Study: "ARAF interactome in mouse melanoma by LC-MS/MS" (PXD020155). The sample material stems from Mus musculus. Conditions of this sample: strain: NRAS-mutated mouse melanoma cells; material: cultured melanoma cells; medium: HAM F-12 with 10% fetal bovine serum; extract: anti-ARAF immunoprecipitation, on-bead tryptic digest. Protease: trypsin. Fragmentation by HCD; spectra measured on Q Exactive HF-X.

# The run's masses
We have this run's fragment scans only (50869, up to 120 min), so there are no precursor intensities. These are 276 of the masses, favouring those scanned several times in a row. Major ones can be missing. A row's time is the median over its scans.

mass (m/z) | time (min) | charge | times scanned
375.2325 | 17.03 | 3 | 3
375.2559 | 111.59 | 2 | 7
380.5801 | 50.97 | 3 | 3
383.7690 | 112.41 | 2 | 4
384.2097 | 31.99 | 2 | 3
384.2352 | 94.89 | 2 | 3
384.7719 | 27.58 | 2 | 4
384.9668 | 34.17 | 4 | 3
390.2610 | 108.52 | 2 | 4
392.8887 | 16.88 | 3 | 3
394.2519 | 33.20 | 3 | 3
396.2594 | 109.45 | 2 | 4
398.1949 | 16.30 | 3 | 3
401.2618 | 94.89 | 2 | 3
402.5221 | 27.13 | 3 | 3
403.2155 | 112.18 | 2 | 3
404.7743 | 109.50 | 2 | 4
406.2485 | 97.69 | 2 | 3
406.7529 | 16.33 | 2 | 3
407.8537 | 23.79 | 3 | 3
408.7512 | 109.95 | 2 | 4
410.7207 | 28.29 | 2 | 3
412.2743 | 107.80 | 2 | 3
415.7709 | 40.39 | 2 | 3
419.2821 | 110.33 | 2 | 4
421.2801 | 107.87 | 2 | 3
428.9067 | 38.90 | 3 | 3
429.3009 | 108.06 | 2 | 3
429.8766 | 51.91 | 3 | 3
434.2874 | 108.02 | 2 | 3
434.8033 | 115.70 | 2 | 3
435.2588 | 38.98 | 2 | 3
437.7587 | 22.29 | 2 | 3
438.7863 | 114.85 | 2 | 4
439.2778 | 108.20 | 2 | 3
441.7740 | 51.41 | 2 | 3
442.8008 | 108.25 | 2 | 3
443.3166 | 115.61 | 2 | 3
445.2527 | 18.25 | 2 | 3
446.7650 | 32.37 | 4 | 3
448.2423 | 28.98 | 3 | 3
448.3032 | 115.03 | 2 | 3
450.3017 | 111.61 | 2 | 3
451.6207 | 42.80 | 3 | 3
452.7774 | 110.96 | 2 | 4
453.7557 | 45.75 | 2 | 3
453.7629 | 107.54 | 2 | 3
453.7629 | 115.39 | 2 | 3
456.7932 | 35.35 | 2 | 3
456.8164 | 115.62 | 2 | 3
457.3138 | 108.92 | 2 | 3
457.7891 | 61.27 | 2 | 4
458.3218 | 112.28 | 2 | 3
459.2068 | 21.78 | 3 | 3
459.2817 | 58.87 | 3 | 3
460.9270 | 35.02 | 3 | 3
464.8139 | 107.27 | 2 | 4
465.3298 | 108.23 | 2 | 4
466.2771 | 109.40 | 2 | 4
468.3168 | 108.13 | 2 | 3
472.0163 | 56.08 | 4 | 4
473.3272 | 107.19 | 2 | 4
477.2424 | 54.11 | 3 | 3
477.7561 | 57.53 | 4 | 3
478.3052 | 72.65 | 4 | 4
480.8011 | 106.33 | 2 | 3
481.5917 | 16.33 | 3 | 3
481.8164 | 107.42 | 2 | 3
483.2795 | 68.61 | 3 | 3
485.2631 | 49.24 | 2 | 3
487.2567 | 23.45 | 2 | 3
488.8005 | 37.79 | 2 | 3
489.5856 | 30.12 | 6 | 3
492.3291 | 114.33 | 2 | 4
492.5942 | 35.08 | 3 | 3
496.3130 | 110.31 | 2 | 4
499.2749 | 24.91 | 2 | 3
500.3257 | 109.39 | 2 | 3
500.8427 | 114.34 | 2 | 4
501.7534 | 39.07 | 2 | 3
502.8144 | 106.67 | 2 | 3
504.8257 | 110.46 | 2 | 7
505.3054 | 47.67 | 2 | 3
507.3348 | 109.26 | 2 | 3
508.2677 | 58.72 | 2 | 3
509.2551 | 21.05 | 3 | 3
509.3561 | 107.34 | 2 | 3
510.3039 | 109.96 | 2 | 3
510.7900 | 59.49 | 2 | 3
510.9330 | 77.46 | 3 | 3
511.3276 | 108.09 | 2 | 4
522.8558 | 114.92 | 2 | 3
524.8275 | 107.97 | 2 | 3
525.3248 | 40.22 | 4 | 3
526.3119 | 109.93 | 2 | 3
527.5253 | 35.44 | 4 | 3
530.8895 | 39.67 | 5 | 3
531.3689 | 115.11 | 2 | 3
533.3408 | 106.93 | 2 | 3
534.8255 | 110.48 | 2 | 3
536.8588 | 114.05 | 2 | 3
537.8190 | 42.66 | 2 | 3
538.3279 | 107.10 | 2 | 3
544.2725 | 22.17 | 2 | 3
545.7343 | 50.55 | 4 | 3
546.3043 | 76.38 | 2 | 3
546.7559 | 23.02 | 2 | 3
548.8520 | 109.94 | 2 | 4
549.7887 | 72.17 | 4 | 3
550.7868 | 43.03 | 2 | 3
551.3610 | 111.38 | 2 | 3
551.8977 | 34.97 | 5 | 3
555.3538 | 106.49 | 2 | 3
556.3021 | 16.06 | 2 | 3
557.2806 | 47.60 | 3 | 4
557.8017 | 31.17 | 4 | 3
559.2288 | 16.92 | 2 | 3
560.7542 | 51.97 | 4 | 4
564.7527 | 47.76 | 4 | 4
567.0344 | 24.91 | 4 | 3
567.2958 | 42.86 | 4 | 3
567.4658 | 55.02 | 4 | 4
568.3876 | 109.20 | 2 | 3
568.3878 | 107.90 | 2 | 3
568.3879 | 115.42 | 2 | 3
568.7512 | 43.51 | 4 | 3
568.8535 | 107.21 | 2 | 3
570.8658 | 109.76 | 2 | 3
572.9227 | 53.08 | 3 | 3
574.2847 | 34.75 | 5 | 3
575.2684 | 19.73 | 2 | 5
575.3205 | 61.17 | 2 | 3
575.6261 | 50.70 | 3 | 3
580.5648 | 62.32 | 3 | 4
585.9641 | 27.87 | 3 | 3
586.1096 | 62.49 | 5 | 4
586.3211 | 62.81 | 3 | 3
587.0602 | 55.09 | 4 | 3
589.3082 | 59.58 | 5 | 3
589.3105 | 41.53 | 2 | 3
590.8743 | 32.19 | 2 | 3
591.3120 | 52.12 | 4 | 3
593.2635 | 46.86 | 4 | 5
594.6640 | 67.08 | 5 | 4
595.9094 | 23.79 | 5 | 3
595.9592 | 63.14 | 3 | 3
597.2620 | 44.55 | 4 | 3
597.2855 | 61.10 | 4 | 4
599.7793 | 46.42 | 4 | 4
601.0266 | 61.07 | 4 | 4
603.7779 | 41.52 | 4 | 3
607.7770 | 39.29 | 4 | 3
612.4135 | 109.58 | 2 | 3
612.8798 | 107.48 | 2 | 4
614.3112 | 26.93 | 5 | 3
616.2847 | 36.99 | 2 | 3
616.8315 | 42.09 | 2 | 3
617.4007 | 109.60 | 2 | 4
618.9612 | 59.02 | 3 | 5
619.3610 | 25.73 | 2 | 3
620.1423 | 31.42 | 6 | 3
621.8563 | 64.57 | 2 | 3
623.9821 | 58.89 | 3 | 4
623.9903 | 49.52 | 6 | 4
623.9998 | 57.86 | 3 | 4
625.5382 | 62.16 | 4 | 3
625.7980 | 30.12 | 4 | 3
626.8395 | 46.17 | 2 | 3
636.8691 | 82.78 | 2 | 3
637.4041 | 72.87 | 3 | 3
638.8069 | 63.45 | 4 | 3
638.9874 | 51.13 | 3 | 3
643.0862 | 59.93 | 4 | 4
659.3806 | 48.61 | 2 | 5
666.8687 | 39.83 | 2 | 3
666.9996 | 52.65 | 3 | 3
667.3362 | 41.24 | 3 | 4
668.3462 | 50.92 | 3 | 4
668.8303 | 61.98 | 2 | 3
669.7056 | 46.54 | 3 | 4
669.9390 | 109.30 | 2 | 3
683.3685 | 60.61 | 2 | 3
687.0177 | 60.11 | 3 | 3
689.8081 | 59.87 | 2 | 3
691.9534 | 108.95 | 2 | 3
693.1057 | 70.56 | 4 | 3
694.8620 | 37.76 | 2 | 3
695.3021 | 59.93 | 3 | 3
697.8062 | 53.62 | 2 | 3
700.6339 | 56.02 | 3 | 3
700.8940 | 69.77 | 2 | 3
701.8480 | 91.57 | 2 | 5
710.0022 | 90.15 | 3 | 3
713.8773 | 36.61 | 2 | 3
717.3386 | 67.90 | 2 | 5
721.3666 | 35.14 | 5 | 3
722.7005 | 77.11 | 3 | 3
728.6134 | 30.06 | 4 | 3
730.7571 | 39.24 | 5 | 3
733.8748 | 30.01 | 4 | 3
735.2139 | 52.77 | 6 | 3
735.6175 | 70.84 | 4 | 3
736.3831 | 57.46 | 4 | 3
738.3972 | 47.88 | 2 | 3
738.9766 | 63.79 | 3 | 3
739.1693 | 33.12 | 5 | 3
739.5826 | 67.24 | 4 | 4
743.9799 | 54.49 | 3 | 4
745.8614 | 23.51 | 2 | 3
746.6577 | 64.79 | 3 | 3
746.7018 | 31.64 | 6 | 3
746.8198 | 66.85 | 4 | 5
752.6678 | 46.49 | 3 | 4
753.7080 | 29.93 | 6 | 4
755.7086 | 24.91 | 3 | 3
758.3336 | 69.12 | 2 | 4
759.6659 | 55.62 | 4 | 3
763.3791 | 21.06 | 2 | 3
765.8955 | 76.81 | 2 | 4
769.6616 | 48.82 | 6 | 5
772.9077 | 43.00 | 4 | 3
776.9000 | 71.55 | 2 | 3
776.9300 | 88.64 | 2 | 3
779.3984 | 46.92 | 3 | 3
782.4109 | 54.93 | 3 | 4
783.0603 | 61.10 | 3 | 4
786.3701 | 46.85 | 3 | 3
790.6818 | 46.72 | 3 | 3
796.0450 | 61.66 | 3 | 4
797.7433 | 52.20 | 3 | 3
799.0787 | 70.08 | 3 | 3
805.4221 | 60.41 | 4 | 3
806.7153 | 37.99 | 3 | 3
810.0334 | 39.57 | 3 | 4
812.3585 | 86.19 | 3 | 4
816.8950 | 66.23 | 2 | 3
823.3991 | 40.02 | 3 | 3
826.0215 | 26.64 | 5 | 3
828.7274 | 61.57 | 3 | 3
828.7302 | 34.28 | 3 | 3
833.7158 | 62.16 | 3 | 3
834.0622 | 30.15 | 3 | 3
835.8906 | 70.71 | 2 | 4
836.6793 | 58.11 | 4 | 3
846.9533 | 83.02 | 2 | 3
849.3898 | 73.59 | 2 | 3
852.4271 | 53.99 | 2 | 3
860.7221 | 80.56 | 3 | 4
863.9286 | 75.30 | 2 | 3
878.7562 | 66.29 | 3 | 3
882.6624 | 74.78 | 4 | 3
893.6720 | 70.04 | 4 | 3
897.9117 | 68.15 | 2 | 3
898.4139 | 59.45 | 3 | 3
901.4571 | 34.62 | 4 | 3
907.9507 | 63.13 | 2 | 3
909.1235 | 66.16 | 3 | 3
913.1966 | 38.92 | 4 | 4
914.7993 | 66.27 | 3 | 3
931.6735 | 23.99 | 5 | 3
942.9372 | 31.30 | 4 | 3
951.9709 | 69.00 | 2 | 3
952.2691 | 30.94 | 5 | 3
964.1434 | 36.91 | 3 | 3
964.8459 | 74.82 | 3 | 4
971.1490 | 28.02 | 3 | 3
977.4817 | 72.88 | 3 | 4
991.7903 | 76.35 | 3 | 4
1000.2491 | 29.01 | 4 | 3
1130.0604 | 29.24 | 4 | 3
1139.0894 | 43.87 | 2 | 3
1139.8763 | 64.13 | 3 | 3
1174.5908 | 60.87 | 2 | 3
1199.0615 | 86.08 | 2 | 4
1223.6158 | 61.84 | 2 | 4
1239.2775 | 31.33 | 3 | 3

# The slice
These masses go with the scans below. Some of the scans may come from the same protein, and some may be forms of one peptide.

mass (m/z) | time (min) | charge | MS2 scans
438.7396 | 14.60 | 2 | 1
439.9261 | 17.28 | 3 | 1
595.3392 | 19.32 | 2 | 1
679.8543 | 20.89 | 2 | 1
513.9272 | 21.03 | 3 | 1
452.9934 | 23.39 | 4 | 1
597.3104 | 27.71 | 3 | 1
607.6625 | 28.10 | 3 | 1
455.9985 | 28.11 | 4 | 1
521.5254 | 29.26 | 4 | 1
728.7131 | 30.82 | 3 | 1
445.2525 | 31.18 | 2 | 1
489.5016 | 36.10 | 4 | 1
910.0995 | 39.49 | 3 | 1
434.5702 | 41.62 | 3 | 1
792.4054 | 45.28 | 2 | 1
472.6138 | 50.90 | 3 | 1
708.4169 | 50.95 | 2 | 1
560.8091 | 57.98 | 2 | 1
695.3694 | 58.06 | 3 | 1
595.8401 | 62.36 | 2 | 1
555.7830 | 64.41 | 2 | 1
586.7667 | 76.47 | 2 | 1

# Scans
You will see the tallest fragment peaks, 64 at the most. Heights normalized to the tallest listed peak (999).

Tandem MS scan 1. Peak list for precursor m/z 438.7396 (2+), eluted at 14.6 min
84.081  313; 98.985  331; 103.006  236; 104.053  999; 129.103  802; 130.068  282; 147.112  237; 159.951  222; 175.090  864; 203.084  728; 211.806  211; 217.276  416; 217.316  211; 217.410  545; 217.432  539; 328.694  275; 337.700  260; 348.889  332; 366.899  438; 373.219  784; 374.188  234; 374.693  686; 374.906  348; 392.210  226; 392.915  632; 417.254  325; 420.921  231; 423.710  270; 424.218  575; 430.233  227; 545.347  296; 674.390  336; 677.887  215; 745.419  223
Peak identities:
147.11 → y1 +K
417.25 → y3 +NR
545.35 → y4 +K
674.39 → y5 +E
337.70 → y5(2+)
745.42 → y6 +A
373.22 → y6(2+)
203.08 → b2 +MA
129.10 → y1-18
328.69 → y5-18(2+)
175.09 → a2
430.23 → precursor-17(2+)
84.08 → Imm-K-17
104.05 → Imm-M
Candidate: MAEKNRK (almost certain, 98%)
Protein: Keratin, type I cytoskeletal 14 (KRT14, P02533, Homo sapiens) (or a close relative), a common contaminant

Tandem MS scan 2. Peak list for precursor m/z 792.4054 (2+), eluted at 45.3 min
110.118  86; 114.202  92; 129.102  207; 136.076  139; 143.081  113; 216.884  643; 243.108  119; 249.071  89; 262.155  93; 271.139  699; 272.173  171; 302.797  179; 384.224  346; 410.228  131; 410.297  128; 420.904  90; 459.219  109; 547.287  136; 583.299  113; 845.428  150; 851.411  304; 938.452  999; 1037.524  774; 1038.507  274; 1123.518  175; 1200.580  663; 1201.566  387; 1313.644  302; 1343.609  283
Peak identities:
262.16 → y2 +SR
851.41 → y8
938.45 → y9 +S
1037.52 → y10 +V
1200.58 → y11 +Y
143.08 → b2 +AA
271.14 → b3 +Q
384.22 → b4 +L
547.29 → b5 +Y
136.08 → Imm-Y
Candidate: AAQLYVSSNSTLSSR (almost certain, 99%)
Protein: G patch domain-containing protein 1 (Gpatch1, Q9DBM1)

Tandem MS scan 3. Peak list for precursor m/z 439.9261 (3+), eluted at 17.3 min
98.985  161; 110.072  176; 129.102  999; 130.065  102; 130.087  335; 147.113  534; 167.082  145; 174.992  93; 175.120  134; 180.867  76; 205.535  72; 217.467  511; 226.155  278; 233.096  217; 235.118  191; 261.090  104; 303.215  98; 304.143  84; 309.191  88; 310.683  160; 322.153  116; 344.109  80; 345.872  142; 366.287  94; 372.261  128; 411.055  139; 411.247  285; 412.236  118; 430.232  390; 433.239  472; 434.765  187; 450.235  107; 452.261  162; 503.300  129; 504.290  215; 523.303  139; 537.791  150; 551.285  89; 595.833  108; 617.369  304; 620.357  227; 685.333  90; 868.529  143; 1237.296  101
Peak identities:
147.11 → y1 +K
372.26 → y3 +PK
868.53 → y8
434.77 → y8(2+)
503.30 → y9(2+) +H
129.10 → y1-18
130.09 → y1-17
110.07 → Imm-H
Candidate: KSPHPQSALPKK (highly likely, 90%)
Protein: Myb-binding protein 1A (Mybbp1a, Q7TPV4)

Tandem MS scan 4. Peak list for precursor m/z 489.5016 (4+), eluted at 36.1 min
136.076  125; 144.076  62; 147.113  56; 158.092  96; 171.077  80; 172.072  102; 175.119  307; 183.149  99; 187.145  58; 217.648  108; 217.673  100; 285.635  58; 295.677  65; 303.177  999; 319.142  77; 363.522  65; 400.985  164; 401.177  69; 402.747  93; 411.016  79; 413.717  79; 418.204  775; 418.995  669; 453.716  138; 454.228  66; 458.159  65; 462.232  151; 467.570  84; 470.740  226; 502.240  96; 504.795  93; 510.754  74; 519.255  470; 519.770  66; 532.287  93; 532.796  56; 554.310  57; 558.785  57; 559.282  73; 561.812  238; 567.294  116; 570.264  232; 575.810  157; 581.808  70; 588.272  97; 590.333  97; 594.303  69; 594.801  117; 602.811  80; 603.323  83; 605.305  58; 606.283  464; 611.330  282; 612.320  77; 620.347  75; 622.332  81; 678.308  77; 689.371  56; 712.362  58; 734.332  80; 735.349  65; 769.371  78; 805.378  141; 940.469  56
Peak identities:
175.12 → y1 +R
303.18 → y3 +GA
418.20 → y4 +D
519.26 → y5 +T
606.28 → y6 +S
805.38 → y8 +AQ
172.07 → b2 +NG
319.14 → b3 +F
413.72 → b7(2+)
940.47 → b8 +N
470.74 → b8(2+)
575.81 → b10(2+) +PI
611.33 → b11(2+) +A
594.30 → b17(3+)
158.09 → y1-17
401.18 → y4-17
588.27 → y6-18
462.23 → b8-17(2+)
510.75 → b9-17(2+)
567.29 → b10-17(2+)
602.81 → b11-17(2+)
144.08 → a2
Candidate: NGFTLHRNPIAQSTDGAR (almost certain, 99%)
Protein: F-box/SPRY domain-containing protein 1 (Fbxo45, Q8K3B1)

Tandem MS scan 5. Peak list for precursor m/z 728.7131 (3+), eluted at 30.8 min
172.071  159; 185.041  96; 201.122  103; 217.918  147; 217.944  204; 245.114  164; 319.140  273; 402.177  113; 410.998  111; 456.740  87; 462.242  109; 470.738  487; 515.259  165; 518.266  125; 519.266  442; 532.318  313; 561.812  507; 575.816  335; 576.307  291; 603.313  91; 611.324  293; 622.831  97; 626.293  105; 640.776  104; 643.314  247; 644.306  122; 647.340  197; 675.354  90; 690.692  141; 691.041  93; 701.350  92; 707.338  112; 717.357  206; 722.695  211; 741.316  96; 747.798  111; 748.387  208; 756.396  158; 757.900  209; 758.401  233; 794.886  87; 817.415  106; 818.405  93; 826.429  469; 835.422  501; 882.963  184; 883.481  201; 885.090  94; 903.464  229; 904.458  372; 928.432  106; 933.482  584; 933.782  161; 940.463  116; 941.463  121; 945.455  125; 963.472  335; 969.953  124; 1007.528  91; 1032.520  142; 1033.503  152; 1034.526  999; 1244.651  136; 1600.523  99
Compared with scan 4, this peptide measures about 229.14 Da heavier. Shared peaks include scan 4's b2, b3, b8, b8(2+), b10(2+) and b11(2+). Moved by the same mass: that scan's y3 to 532.32 (y5 here), y4 to 647.34 (y6 here), y5 to 748.39 (y7 here), y6 to 835.42 (y8 here), y8 to 1034.53 (y10 here).
Peak identities:
532.32 → y5
647.34 → y6 +D
748.39 → y7 +T
835.42 → y8 +S
963.47 → y9 +Q
1034.53 → y10 +A
1244.65 → y12 +PI
622.83 → y12(2+)
757.90 → y14(2+) +RN
882.96 → y16(2+) +LH
933.48 → y17(2+) +T
690.69 → y19(3+) +GF
172.07 → b2 +NG
319.14 → b3 +F
826.43 → b7
940.46 → b8 +N
470.74 → b8(2+)
519.27 → b9(2+) +P
575.82 → b10(2+) +I
611.32 → b11(2+) +A
675.35 → b12(2+) +Q
817.42 → y8-18
818.41 → y8-17
945.46 → y9-18
402.18 → b4-18
515.26 → b5-18
722.70 → precursor-18(3+)
758.40 → y14(2+) isotope
941.46 → b8 isotope
Candidate: NGFTLHRNPIAQSTDGARTK (almost certain, 99%)
Protein: F-box/SPRY domain-containing protein 1 (Fbxo45, Q8K3B1)

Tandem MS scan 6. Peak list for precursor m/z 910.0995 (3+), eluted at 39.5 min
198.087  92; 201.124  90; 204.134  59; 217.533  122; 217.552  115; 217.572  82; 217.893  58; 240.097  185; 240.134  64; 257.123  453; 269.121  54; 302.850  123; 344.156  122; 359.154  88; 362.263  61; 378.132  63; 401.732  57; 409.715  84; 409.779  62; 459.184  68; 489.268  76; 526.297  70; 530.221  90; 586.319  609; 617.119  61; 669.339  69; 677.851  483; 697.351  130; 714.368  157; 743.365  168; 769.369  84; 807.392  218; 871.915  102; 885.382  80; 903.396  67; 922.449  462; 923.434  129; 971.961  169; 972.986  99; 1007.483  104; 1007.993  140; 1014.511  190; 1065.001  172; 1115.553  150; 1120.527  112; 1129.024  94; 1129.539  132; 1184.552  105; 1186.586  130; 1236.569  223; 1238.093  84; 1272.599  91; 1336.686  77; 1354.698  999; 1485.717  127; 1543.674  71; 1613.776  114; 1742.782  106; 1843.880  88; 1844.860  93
Peak identities:
204.13 → y2 +GK
489.27 → y5 +PST
586.32 → y6 +P
714.37 → y7 +Q
1014.51 → y10 +GKD
1115.55 → y11 +T
1186.59 → y12 +A
1354.70 → y14 +PA
677.85 → y14(2+)
1485.72 → y15 +M
743.37 → y15(2+)
1613.78 → y17 +GA
807.39 → y17(2+)
871.92 → y18(2+) +E
1843.88 → y19 +T
922.45 → y19(2+)
971.96 → y20(2+) +V
1007.48 → y21(2+) +A
1065.00 → y22(2+) +D
1129.02 → y23(2+) +Q
1236.57 → y25(2+) +SQ
257.12 → b3 +NAA
344.16 → b4 +S
885.38 → b9
1120.53 → b23(2+)
697.35 → y7-17
1336.69 → y14-18
669.34 → y14-17(2+)
1184.55 → y24-17(2+)
240.10 → b3-17
240.13 → internal-PAA
359.15 → internal-TEGA
526.30 → internal-PAATGK
1007.99 → y21(2+) isotope
Candidate: NAASQQDAVTEGAMPAATGKDQPPSTGK (almost certain, 99%)
Protein: Myb-binding protein 1A (Mybbp1a, Q7TPV4)

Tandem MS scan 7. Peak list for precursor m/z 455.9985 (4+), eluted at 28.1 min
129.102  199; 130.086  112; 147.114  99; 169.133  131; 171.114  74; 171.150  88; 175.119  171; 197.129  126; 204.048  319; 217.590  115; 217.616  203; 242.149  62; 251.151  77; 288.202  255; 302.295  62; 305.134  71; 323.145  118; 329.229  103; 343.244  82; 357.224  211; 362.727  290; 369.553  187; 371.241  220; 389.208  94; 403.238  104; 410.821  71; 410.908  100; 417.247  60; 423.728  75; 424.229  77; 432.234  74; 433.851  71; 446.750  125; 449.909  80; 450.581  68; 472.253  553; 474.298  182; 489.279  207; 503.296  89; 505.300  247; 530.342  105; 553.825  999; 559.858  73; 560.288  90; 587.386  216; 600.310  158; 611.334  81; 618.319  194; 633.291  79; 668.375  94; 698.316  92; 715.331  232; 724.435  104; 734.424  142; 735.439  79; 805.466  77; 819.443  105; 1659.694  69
Peak identities:
175.12 → y1 +R
288.20 → y2 +I
417.25 → y3 +E
505.30 → y8(2+)
553.83 → y9(2+) +P
369.55 → y9(3+)
611.33 → y10(2+) +D
450.58 → y11(3+) +Q
357.22 → b3 +RSL
472.25 → b4 +D
600.31 → b5 +Q
715.33 → b6 +D
698.32 → b6-17
329.23 → a3
169.13 → internal-PV-28
197.13 → internal-PV
Candidate: RSLDQDPVVRTHEIR (almost certain, 99%)
Protein: Heat shock protein 105 kDa (Hsph1, Q61699)

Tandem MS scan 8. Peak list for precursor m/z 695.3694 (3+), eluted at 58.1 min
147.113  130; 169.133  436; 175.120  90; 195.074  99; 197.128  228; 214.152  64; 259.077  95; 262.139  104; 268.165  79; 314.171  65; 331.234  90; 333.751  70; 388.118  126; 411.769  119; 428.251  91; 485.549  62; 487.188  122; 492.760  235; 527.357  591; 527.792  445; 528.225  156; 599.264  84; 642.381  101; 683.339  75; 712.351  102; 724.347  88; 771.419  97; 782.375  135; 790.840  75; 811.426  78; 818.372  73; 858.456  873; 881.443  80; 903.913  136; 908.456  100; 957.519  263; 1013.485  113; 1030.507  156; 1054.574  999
Peak identities:
147.11 → y1 +K
331.23 → y3 +AI
527.36 → y5 +PV
642.38 → y6 +D
771.42 → y7 +E
858.46 → y8 +S
957.52 → y9 +V
1054.57 → y10 +P
527.79 → y10(2+)
818.37 → b7
1030.51 → b9 +LV
259.08 → b2-17
388.12 → b3-17
487.19 → b4-17
1013.49 → b9-17
169.13 → internal-VP-28
197.13 → internal-VP
268.17 → internal-PVA
428.25 → internal-KEGL
528.23 → internal-PVSED
Candidate: QM[Oxidation]EVKEGLVPVSEDPVAIK (almost certain, 99%)
Protein: Ubiquitin carboxyl-terminal hydrolase 10 (Usp10, P52479)

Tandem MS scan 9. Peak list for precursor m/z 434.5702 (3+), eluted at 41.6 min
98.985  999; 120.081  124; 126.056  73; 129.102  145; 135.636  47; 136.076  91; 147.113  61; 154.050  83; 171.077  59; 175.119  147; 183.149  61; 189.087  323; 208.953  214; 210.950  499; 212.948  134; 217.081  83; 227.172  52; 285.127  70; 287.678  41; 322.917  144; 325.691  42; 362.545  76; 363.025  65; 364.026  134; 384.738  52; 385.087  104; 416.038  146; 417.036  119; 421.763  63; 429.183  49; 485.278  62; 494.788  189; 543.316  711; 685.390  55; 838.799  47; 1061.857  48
Peak identities:
175.12 → y1 +R
485.28 → y4 +PVN
685.39 → y6 +IS
494.79 → y8(2+) +FR
543.32 → y9(2+) +P
362.55 → y9(3+)
217.08 → b2 +SE
189.09 → a2
120.08 → Imm-F
Candidate: SEPFRISPVNR (almost certain, 99%)
Protein: Myotubularin-related protein 5 (Sbf1, Q6ZPE2)

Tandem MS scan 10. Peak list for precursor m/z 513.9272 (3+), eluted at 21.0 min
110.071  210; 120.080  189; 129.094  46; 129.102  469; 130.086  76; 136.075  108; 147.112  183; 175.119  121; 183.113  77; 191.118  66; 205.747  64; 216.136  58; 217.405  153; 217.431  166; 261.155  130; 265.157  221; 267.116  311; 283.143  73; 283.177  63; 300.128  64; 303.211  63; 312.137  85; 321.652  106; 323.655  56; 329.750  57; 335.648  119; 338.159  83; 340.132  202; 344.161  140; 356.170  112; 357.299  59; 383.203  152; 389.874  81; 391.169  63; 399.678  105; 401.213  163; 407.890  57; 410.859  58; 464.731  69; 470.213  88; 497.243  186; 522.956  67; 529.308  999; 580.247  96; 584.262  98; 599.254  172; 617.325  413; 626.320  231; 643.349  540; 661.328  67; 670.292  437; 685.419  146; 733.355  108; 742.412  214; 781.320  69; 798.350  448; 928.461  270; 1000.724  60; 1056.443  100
Peak identities:
147.11 → y1 +K
303.21 → y2 +R
529.31 → y4 +PE
265.16 → y4(2+)
643.35 → y5 +N
742.41 → y6 +V
661.33 → y11(2+)
356.17 → b3 +AFH
470.21 → b4 +N
599.25 → b5 +E
300.13 → b5(2+)
670.29 → b6 +A
335.65 → b6(2+)
798.35 → b7 +Q
399.68 → b7(2+)
129.10 → y1-18
130.09 → y1-17
626.32 → y5-17
338.16 → b3-18
781.32 → b7-17
391.17 → b7-17(2+)
191.12 → a2
383.20 → internal-PER
497.24 → internal-NPER
110.07 → Imm-H
120.08 → Imm-F
Candidate: AFHNEAQVNPERK (almost certain, 99%)
Protein: T-complex protein 1 subunit alpha (Tcp1, P11983)

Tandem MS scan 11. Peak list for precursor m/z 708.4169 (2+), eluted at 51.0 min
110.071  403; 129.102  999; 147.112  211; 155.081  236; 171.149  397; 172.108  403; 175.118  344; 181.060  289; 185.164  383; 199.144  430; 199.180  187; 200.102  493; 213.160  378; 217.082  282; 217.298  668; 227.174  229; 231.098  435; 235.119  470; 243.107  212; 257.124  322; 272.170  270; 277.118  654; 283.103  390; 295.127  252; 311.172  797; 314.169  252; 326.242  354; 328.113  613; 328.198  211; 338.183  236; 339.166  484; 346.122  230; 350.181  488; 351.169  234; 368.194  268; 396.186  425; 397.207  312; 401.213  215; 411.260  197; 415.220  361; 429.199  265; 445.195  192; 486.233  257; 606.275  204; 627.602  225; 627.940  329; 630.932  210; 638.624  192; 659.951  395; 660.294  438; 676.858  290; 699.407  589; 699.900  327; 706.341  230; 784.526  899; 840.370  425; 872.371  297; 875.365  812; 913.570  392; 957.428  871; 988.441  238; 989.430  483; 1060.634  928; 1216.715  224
Peak identities:
147.11 → y1 +K
784.53 → y7
913.57 → y8 +E
1060.63 → y9 +F
1216.72 → y11 +GV
200.10 → b2 +QA
257.12 → b3 +G
129.10 → y1-18
338.18 → b4-18
339.17 → b4-17
486.23 → b5-17
172.11 → a2
699.41 → precursor-18(2+)
699.90 → precursor-17(2+)
411.26 → internal-PTIV
Candidate: QAGVFEPTIVKVK (almost certain, 99%)
Protein: T-complex protein 1 subunit alpha (Tcp1, P11983)

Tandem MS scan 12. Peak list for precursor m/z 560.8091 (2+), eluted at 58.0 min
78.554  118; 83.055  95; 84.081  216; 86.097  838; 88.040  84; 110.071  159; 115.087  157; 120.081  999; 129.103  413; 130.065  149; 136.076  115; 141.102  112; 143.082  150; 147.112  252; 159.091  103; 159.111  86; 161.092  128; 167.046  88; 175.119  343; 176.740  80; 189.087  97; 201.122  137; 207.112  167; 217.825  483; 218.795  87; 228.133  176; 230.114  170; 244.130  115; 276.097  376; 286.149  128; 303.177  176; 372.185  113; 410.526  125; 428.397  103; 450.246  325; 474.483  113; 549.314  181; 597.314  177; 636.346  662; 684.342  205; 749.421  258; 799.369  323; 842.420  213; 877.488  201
Peak identities:
175.12 → y1 +R
549.31 → y5
636.35 → y6 +S
877.49 → y9 +GAI
143.08 → b2 +AA
244.13 → b3 +T
372.19 → b5 +GA
115.09 → a2
201.12 → internal-IS
230.11 → internal-ATG
86.10 → Imm-L/I
120.08 → Imm-F
Candidate: AATGAISAVFGR (almost certain, 98%)
Protein: Transformation/transcription domain-associated protein (Trrap, Q80YV3)

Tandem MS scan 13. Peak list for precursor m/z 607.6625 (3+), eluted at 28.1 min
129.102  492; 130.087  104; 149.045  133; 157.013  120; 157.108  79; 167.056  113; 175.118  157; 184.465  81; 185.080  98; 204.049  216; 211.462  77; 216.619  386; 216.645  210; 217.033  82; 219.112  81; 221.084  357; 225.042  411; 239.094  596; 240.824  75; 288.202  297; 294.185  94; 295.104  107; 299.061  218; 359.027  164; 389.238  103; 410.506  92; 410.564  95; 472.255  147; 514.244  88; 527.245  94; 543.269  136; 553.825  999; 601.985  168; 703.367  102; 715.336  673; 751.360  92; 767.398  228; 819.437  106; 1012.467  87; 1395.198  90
The same neutral mass as scan 7, in a different charge state and at about the same time. The peaks in common include scan 7's b4, b6, y1, y2 and y9(2+).
Peak identities:
175.12 → y1 +R
288.20 → y2 +I
553.83 → y9(2+)
472.26 → b4
715.34 → b6 +QD
767.40 → b13(2+)
157.11 → y1-18
601.99 → precursor-17(3+)
Candidate: RSLDQDPVVRTHEIR (highly likely, 90%)
Protein: Heat shock protein 105 kDa (Hsph1, Q61699)

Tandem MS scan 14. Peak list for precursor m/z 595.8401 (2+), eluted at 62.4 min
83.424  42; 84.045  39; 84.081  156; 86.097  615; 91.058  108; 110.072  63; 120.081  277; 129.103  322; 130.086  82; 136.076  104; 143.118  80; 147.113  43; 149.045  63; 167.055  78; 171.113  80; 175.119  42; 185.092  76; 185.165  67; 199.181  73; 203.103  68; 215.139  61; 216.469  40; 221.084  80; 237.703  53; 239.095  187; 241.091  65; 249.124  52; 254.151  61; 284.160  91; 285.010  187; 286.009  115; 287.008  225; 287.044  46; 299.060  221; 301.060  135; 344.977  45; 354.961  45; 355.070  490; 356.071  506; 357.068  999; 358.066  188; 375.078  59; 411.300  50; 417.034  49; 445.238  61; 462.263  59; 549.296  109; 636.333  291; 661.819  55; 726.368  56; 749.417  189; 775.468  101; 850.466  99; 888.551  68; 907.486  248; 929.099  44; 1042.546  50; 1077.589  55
Peak identities:
175.12 → y1 +R
462.26 → y4 +SLS
549.30 → y5 +S
636.33 → y6 +S
749.42 → y7 +L
850.47 → y8 +T
907.49 → y9 +G
1077.59 → y11 +GL
171.11 → b2 +LG
445.24 → y4-17
143.12 → a2
86.10 → Imm-L/I
Candidate: LGLGTLSSSLSR (almost certain, 99%)
Protein: Myotubularin-related protein 5 (Sbf1, Q6ZPE2)

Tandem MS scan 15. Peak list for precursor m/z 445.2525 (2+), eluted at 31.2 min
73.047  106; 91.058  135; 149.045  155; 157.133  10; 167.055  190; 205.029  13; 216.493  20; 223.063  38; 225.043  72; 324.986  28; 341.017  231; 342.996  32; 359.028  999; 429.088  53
Peak identities: none
Candidate: no confident match

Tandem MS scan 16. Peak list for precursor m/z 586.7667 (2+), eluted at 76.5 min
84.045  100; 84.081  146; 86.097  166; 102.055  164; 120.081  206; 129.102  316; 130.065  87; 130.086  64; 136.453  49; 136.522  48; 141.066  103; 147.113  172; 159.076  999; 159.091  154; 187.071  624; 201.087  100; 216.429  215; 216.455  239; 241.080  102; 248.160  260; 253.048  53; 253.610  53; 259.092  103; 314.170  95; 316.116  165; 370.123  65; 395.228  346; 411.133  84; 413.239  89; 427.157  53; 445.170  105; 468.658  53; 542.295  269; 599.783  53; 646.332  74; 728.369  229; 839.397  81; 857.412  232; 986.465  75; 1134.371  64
Peak identities:
147.11 → y1 +K
248.16 → y2 +T
395.23 → y3 +F
542.30 → y4 +F
728.37 → y5 +W
857.41 → y6 +E
986.47 → y7 +E
187.07 → b2 +DA
316.12 → b3 +E
129.10 → y1-18
130.09 → y1-17
839.40 → y6-18
159.08 → a2
201.09 → internal-AE
241.08 → internal-EE-18
259.09 → internal-EE
427.16 → internal-EEW-18
445.17 → internal-EEW
84.05 → Imm-E-18
84.08 → Imm-K-17
102.06 → Imm-E
120.08 → Imm-F
159.09 → Imm-W
Candidate: DAEEWFFTK (almost certain, 99%)
Protein: Keratin, type I cytoskeletal 14 (KRT14, P02533, Homo sapiens) (or a close relative), a common contaminant

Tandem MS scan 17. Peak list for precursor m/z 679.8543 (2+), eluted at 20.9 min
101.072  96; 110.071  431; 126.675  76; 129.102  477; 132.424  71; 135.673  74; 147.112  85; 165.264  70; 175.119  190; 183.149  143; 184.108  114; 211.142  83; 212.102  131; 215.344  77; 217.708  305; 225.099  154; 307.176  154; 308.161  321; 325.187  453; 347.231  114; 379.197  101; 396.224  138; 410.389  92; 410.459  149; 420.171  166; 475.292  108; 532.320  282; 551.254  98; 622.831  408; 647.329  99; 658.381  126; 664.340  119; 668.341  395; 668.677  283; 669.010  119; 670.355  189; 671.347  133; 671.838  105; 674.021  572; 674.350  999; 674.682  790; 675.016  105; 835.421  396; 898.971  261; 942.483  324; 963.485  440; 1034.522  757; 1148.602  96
Relative to scan 5, this peptide measures about 825.42 Da lighter. Recurring here: scan 5's y5, y8, y9, y10 and y12(2+).
Peak identities:
147.11 → y1 +K
475.29 → y4 +ART
532.32 → y5 +G
835.42 → y8 +STD
963.49 → y9 +Q
1034.52 → y10 +A
622.83 → y12(2+) +PI
212.10 → b2 +NP
325.19 → b3 +I
396.22 → b4 +A
129.10 → y1-18
307.18 → b3-18
308.16 → b3-17
379.20 → b4-17
184.11 → a2
671.35 → precursor-17(2+)
101.07 → Imm-Q
Candidate: NPIAQSTDGARTK (almost certain, 99%)
Protein: F-box/SPRY domain-containing protein 1 (Fbxo45, Q8K3B1)

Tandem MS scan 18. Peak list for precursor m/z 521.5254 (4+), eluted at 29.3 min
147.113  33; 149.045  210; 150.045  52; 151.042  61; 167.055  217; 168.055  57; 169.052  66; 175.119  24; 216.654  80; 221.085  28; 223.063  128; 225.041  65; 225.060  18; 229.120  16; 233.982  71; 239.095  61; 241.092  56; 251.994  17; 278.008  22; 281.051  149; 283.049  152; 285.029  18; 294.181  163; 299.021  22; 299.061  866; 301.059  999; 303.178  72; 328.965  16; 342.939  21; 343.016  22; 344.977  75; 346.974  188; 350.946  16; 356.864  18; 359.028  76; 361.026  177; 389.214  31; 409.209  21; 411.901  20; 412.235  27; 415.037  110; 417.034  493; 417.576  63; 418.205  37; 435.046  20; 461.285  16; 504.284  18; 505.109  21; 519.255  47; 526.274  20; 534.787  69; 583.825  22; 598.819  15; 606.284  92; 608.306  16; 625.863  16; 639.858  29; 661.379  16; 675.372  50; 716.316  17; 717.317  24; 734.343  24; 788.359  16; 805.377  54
Against scan 4, this peptide measures about 128.10 Da heavier. Recurring here: that scan's y1, y3, y4, y5, y6 and y8. Moved by the same mass, divided by the ion's charge: that scan's b8(2+) to 534.79 (b9(2+) here), b10(2+) to 639.86 (b11(2+) here), b11(2+) to 675.37 (b12(2+) here).
Peak identities:
175.12 → y1 +R
303.18 → y3 +GA
418.21 → y4 +D
519.26 → y5 +T
606.28 → y6 +S
734.34 → y7 +Q
805.38 → y8 +A
661.38 → b6
534.79 → b9(2+) +HRN
356.86 → b9(3+)
389.21 → b10(3+) +P
639.86 → b11(2+) +I
675.37 → b12(2+) +A
717.32 → y7-17
788.36 → y8-17
526.27 → b9-17(2+)
Candidate: KNGFTLHRNPIAQSTDGAR (highly likely, 90%)
Protein: F-box/SPRY domain-containing protein 1 (Fbxo45, Q8K3B1)

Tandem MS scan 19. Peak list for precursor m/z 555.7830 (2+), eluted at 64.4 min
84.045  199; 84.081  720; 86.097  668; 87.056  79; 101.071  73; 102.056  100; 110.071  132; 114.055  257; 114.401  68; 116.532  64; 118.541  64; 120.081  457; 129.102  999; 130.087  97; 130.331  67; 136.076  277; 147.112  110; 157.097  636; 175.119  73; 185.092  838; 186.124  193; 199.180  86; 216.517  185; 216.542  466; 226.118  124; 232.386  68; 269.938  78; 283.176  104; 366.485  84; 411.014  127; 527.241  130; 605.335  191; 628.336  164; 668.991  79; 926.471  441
Peak identities: none
Candidate: no peptide assigned

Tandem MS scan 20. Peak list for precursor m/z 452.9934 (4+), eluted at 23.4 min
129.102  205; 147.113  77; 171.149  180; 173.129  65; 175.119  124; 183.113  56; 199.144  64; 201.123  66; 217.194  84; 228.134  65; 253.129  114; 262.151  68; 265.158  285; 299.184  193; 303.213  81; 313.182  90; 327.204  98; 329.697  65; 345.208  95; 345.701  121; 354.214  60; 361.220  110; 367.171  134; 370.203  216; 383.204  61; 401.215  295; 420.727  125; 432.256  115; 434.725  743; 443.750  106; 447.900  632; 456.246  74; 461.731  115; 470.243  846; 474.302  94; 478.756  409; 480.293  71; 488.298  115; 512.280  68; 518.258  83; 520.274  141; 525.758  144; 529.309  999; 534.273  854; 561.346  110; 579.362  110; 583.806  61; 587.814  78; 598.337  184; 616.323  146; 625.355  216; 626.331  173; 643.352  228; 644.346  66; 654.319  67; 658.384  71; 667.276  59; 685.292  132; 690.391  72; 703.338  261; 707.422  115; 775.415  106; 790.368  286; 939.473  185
Compared with scan 10, the neutral mass is about 269.18 Da heavier. Shared peaks include that scan's y1, y2, y4, y4(2+) and y5. Shifted by that mass, divided by the ion's charge: that scan's b3 to 625.36 (b5 here), b5(2+) to 434.73 (b7(2+) here), b6 to 939.47 (b8 here), b6(2+) to 470.24 (b8(2+) here), b7(2+) to 534.27 (b9(2+) here).
Peak identities:
147.11 → y1 +K
303.21 → y2 +R
432.26 → y3 +E
529.31 → y4 +P
265.16 → y4(2+)
643.35 → y5 +N
488.30 → b4
625.36 → b5 +H
313.18 → b5(2+)
370.20 → b6(2+) +N
434.73 → b7(2+) +E
939.47 → b8 +A
470.24 → b8(2+)
534.27 → b9(2+) +Q
583.81 → b10(2+) +V
129.10 → y1-18
512.28 → y4-17
626.33 → y5-17
461.73 → b8-17(2+)
525.76 → b9-17(2+)
228.13 → internal-QV
383.20 → internal-PER
Candidate: LRAFHNEAQVNPERK (almost certain, 99%)
Protein: T-complex protein 1 subunit alpha (Tcp1, P11983)

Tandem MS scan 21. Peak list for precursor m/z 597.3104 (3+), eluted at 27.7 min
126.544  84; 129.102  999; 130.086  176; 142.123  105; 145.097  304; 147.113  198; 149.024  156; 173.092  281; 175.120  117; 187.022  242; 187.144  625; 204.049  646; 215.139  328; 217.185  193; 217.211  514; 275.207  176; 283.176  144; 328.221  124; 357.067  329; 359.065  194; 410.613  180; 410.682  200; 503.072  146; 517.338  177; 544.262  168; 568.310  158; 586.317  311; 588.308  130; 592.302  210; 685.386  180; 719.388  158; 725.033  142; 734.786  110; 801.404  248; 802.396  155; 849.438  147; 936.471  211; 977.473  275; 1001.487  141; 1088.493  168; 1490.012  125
Peak identities:
147.11 → y1 +K
275.21 → y2 +K
517.34 → y4 +LE
719.39 → y6 +SD
977.47 → y8 +EE
586.32 → b6
685.39 → b7 +V
129.10 → y1-18
130.09 → y1-17
1088.49 → y9-17
544.26 → y9-18(2+)
568.31 → b6-18
Candidate: KEAAVSVQEESDLEKK (highly likely, 90%)
Protein: Cytoplasmic dynein 1 intermediate chain 2 (Dync1i2, O88487)

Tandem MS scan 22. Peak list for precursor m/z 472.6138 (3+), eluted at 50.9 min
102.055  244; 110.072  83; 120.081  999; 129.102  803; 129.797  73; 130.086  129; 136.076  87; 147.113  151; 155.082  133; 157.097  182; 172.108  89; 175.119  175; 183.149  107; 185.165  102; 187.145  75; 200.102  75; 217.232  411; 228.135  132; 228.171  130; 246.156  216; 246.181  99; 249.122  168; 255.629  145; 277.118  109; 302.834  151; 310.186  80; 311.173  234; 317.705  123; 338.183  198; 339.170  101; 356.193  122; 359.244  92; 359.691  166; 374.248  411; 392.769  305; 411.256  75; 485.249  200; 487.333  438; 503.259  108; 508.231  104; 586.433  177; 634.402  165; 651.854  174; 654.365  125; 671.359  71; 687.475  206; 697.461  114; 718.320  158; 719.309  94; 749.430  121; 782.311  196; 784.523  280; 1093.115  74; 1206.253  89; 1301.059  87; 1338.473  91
The same neutral mass as scan 11, at another charge and at about the same time. The peaks in common include scan 11's b2, y1 and y7.
Peak identities:
147.11 → y1 +K
246.18 → y2 +V
586.43 → y5 +IVK
687.48 → y6 +T
784.52 → y7 +P
392.77 → y7(2+)
200.10 → b2 +QA
356.19 → b4 +GV
503.26 → b5 +F
129.10 → y1-18
130.09 → y1-17
228.17 → y2-18
338.18 → b4-18
339.17 → b4-17
485.25 → b5-18
172.11 → a2
228.14 → internal-AGV
411.26 → internal-PTIV
102.06 → Imm-E
120.08 → Imm-F
Candidate: QAGVFEPTIVKVK (almost certain, 99%)
Protein: T-complex protein 1 subunit alpha (Tcp1, P11983)

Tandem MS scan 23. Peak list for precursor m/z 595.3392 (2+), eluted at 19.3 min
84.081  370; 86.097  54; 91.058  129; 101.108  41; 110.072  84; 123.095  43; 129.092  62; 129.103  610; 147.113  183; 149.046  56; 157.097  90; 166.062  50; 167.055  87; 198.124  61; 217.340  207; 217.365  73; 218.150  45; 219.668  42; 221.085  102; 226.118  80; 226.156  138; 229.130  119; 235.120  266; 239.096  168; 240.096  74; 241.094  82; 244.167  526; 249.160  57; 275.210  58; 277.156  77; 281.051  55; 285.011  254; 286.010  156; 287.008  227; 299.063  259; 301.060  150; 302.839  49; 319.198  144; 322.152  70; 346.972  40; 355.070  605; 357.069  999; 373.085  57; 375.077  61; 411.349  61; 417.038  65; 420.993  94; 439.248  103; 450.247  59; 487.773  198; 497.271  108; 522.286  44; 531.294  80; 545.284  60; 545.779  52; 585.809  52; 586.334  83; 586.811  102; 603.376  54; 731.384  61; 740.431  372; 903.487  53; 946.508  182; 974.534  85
Compared with scan 3, this peptide measures about 128.09 Da lighter. The peaks in common include that scan's y1. Moved by the same mass, divided by the ion's charge: that scan's y3 to 244.17 (y2 here), y8 to 740.43 (y7 here), y9(2+) to 439.25 (y8(2+) here).
Peak identities:
147.11 → y1 +K
244.17 → y2 +P
740.43 → y7
439.25 → y8(2+) +H
974.53 → y9 +P
487.77 → y9(2+)
531.29 → y10(2+) +S
450.25 → b4
946.51 → b9
522.29 → b10(2+) +P
129.10 → y1-18
226.16 → y2-18
249.16 → y5-18(2+)
198.12 → b2-18
101.11 → a1
586.33 → precursor-18(2+)
322.15 → internal-SPH
497.27 → internal-PQSAL
84.08 → Imm-K-17
86.10 → Imm-L/I
110.07 → Imm-H
Candidate: KSPHPQSALPK (almost certain, 99%)
Protein: Myb-binding protein 1A (Mybbp1a, Q7TPV4)

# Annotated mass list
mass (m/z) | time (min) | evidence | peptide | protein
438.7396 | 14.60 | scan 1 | MAEKNRK | KRT14 of Homo sapiens (or a close relative), a contaminant
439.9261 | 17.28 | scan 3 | KSPHPQSALPKK | Mybbp1a
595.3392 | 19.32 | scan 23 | KSPHPQSALPK | Mybbp1a
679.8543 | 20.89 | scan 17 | NPIAQSTDGARTK | Fbxo45
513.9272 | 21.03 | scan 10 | AFHNEAQVNPERK | Tcp1
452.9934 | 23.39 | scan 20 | LRAFHNEAQVNPERK | Tcp1
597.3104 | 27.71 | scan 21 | KEAAVSVQEESDLEKK | Dync1i2
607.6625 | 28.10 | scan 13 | RSLDQDPVVRTHEIR | Hsph1
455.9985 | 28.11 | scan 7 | RSLDQDPVVRTHEIR | Hsph1
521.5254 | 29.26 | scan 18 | KNGFTLHRNPIAQSTDGAR | Fbxo45
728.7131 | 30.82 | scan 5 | NGFTLHRNPIAQSTDGARTK | Fbxo45
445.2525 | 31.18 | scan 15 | unlabelled | -
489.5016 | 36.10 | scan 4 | NGFTLHRNPIAQSTDGAR | Fbxo45
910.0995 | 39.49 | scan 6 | NAASQQDAVTEGAMPAATGKDQPPSTGK | Mybbp1a
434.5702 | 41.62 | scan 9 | SEPFRISPVNR | Sbf1
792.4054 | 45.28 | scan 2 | AAQLYVSSNSTLSSR | Gpatch1
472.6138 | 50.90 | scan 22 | QAGVFEPTIVKVK | Tcp1
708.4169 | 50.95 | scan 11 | QAGVFEPTIVKVK | Tcp1
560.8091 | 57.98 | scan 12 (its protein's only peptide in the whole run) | AATGAISAVFGR | Trrap (rests on one peptide)
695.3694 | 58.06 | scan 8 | QM[Oxidation]EVKEGLVPVSEDPVAIK | Usp10
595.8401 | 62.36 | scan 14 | LGLGTLSSSLSR | Sbf1
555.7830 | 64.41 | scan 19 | unlabelled | -
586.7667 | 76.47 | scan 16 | DAEEWFFTK | KRT14 of Homo sapiens (or a close relative), a contaminant

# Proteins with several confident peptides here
- Scans 1 and 16: 2 peptides of Keratin, type I cytoskeletal 14 (KRT14, P02533, Homo sapiens), a common contaminant. These scans cover residues 294-309 of its 472 residues. 1 of the peptides could also come from a close relative.
- Scans 3, 6 and 23: 3 peptides of Myb-binding protein 1A (Mybbp1a, Q7TPV4). These scans cover residues 1195-1222 and 1302-1313 of its 1344 residues.
- Scans 4, 5, 17 and 18: 4 peptides of F-box/SPRY domain-containing protein 1 (Fbxo45, Q8K3B1). These scans cover residues 127-147 of its 286 residues.
- Scans 9 and 14: 2 peptides of Myotubularin-related protein 5 (Sbf1, Q6ZPE2). These scans cover residues 1133-1144 and 1147-1157 of its 1867 residues.
- Scans 10, 11, 20 and 22: 3 peptides of T-complex protein 1 subunit alpha (Tcp1, P11983). These scans cover residues 467-481 and 500-512 of its 556 residues.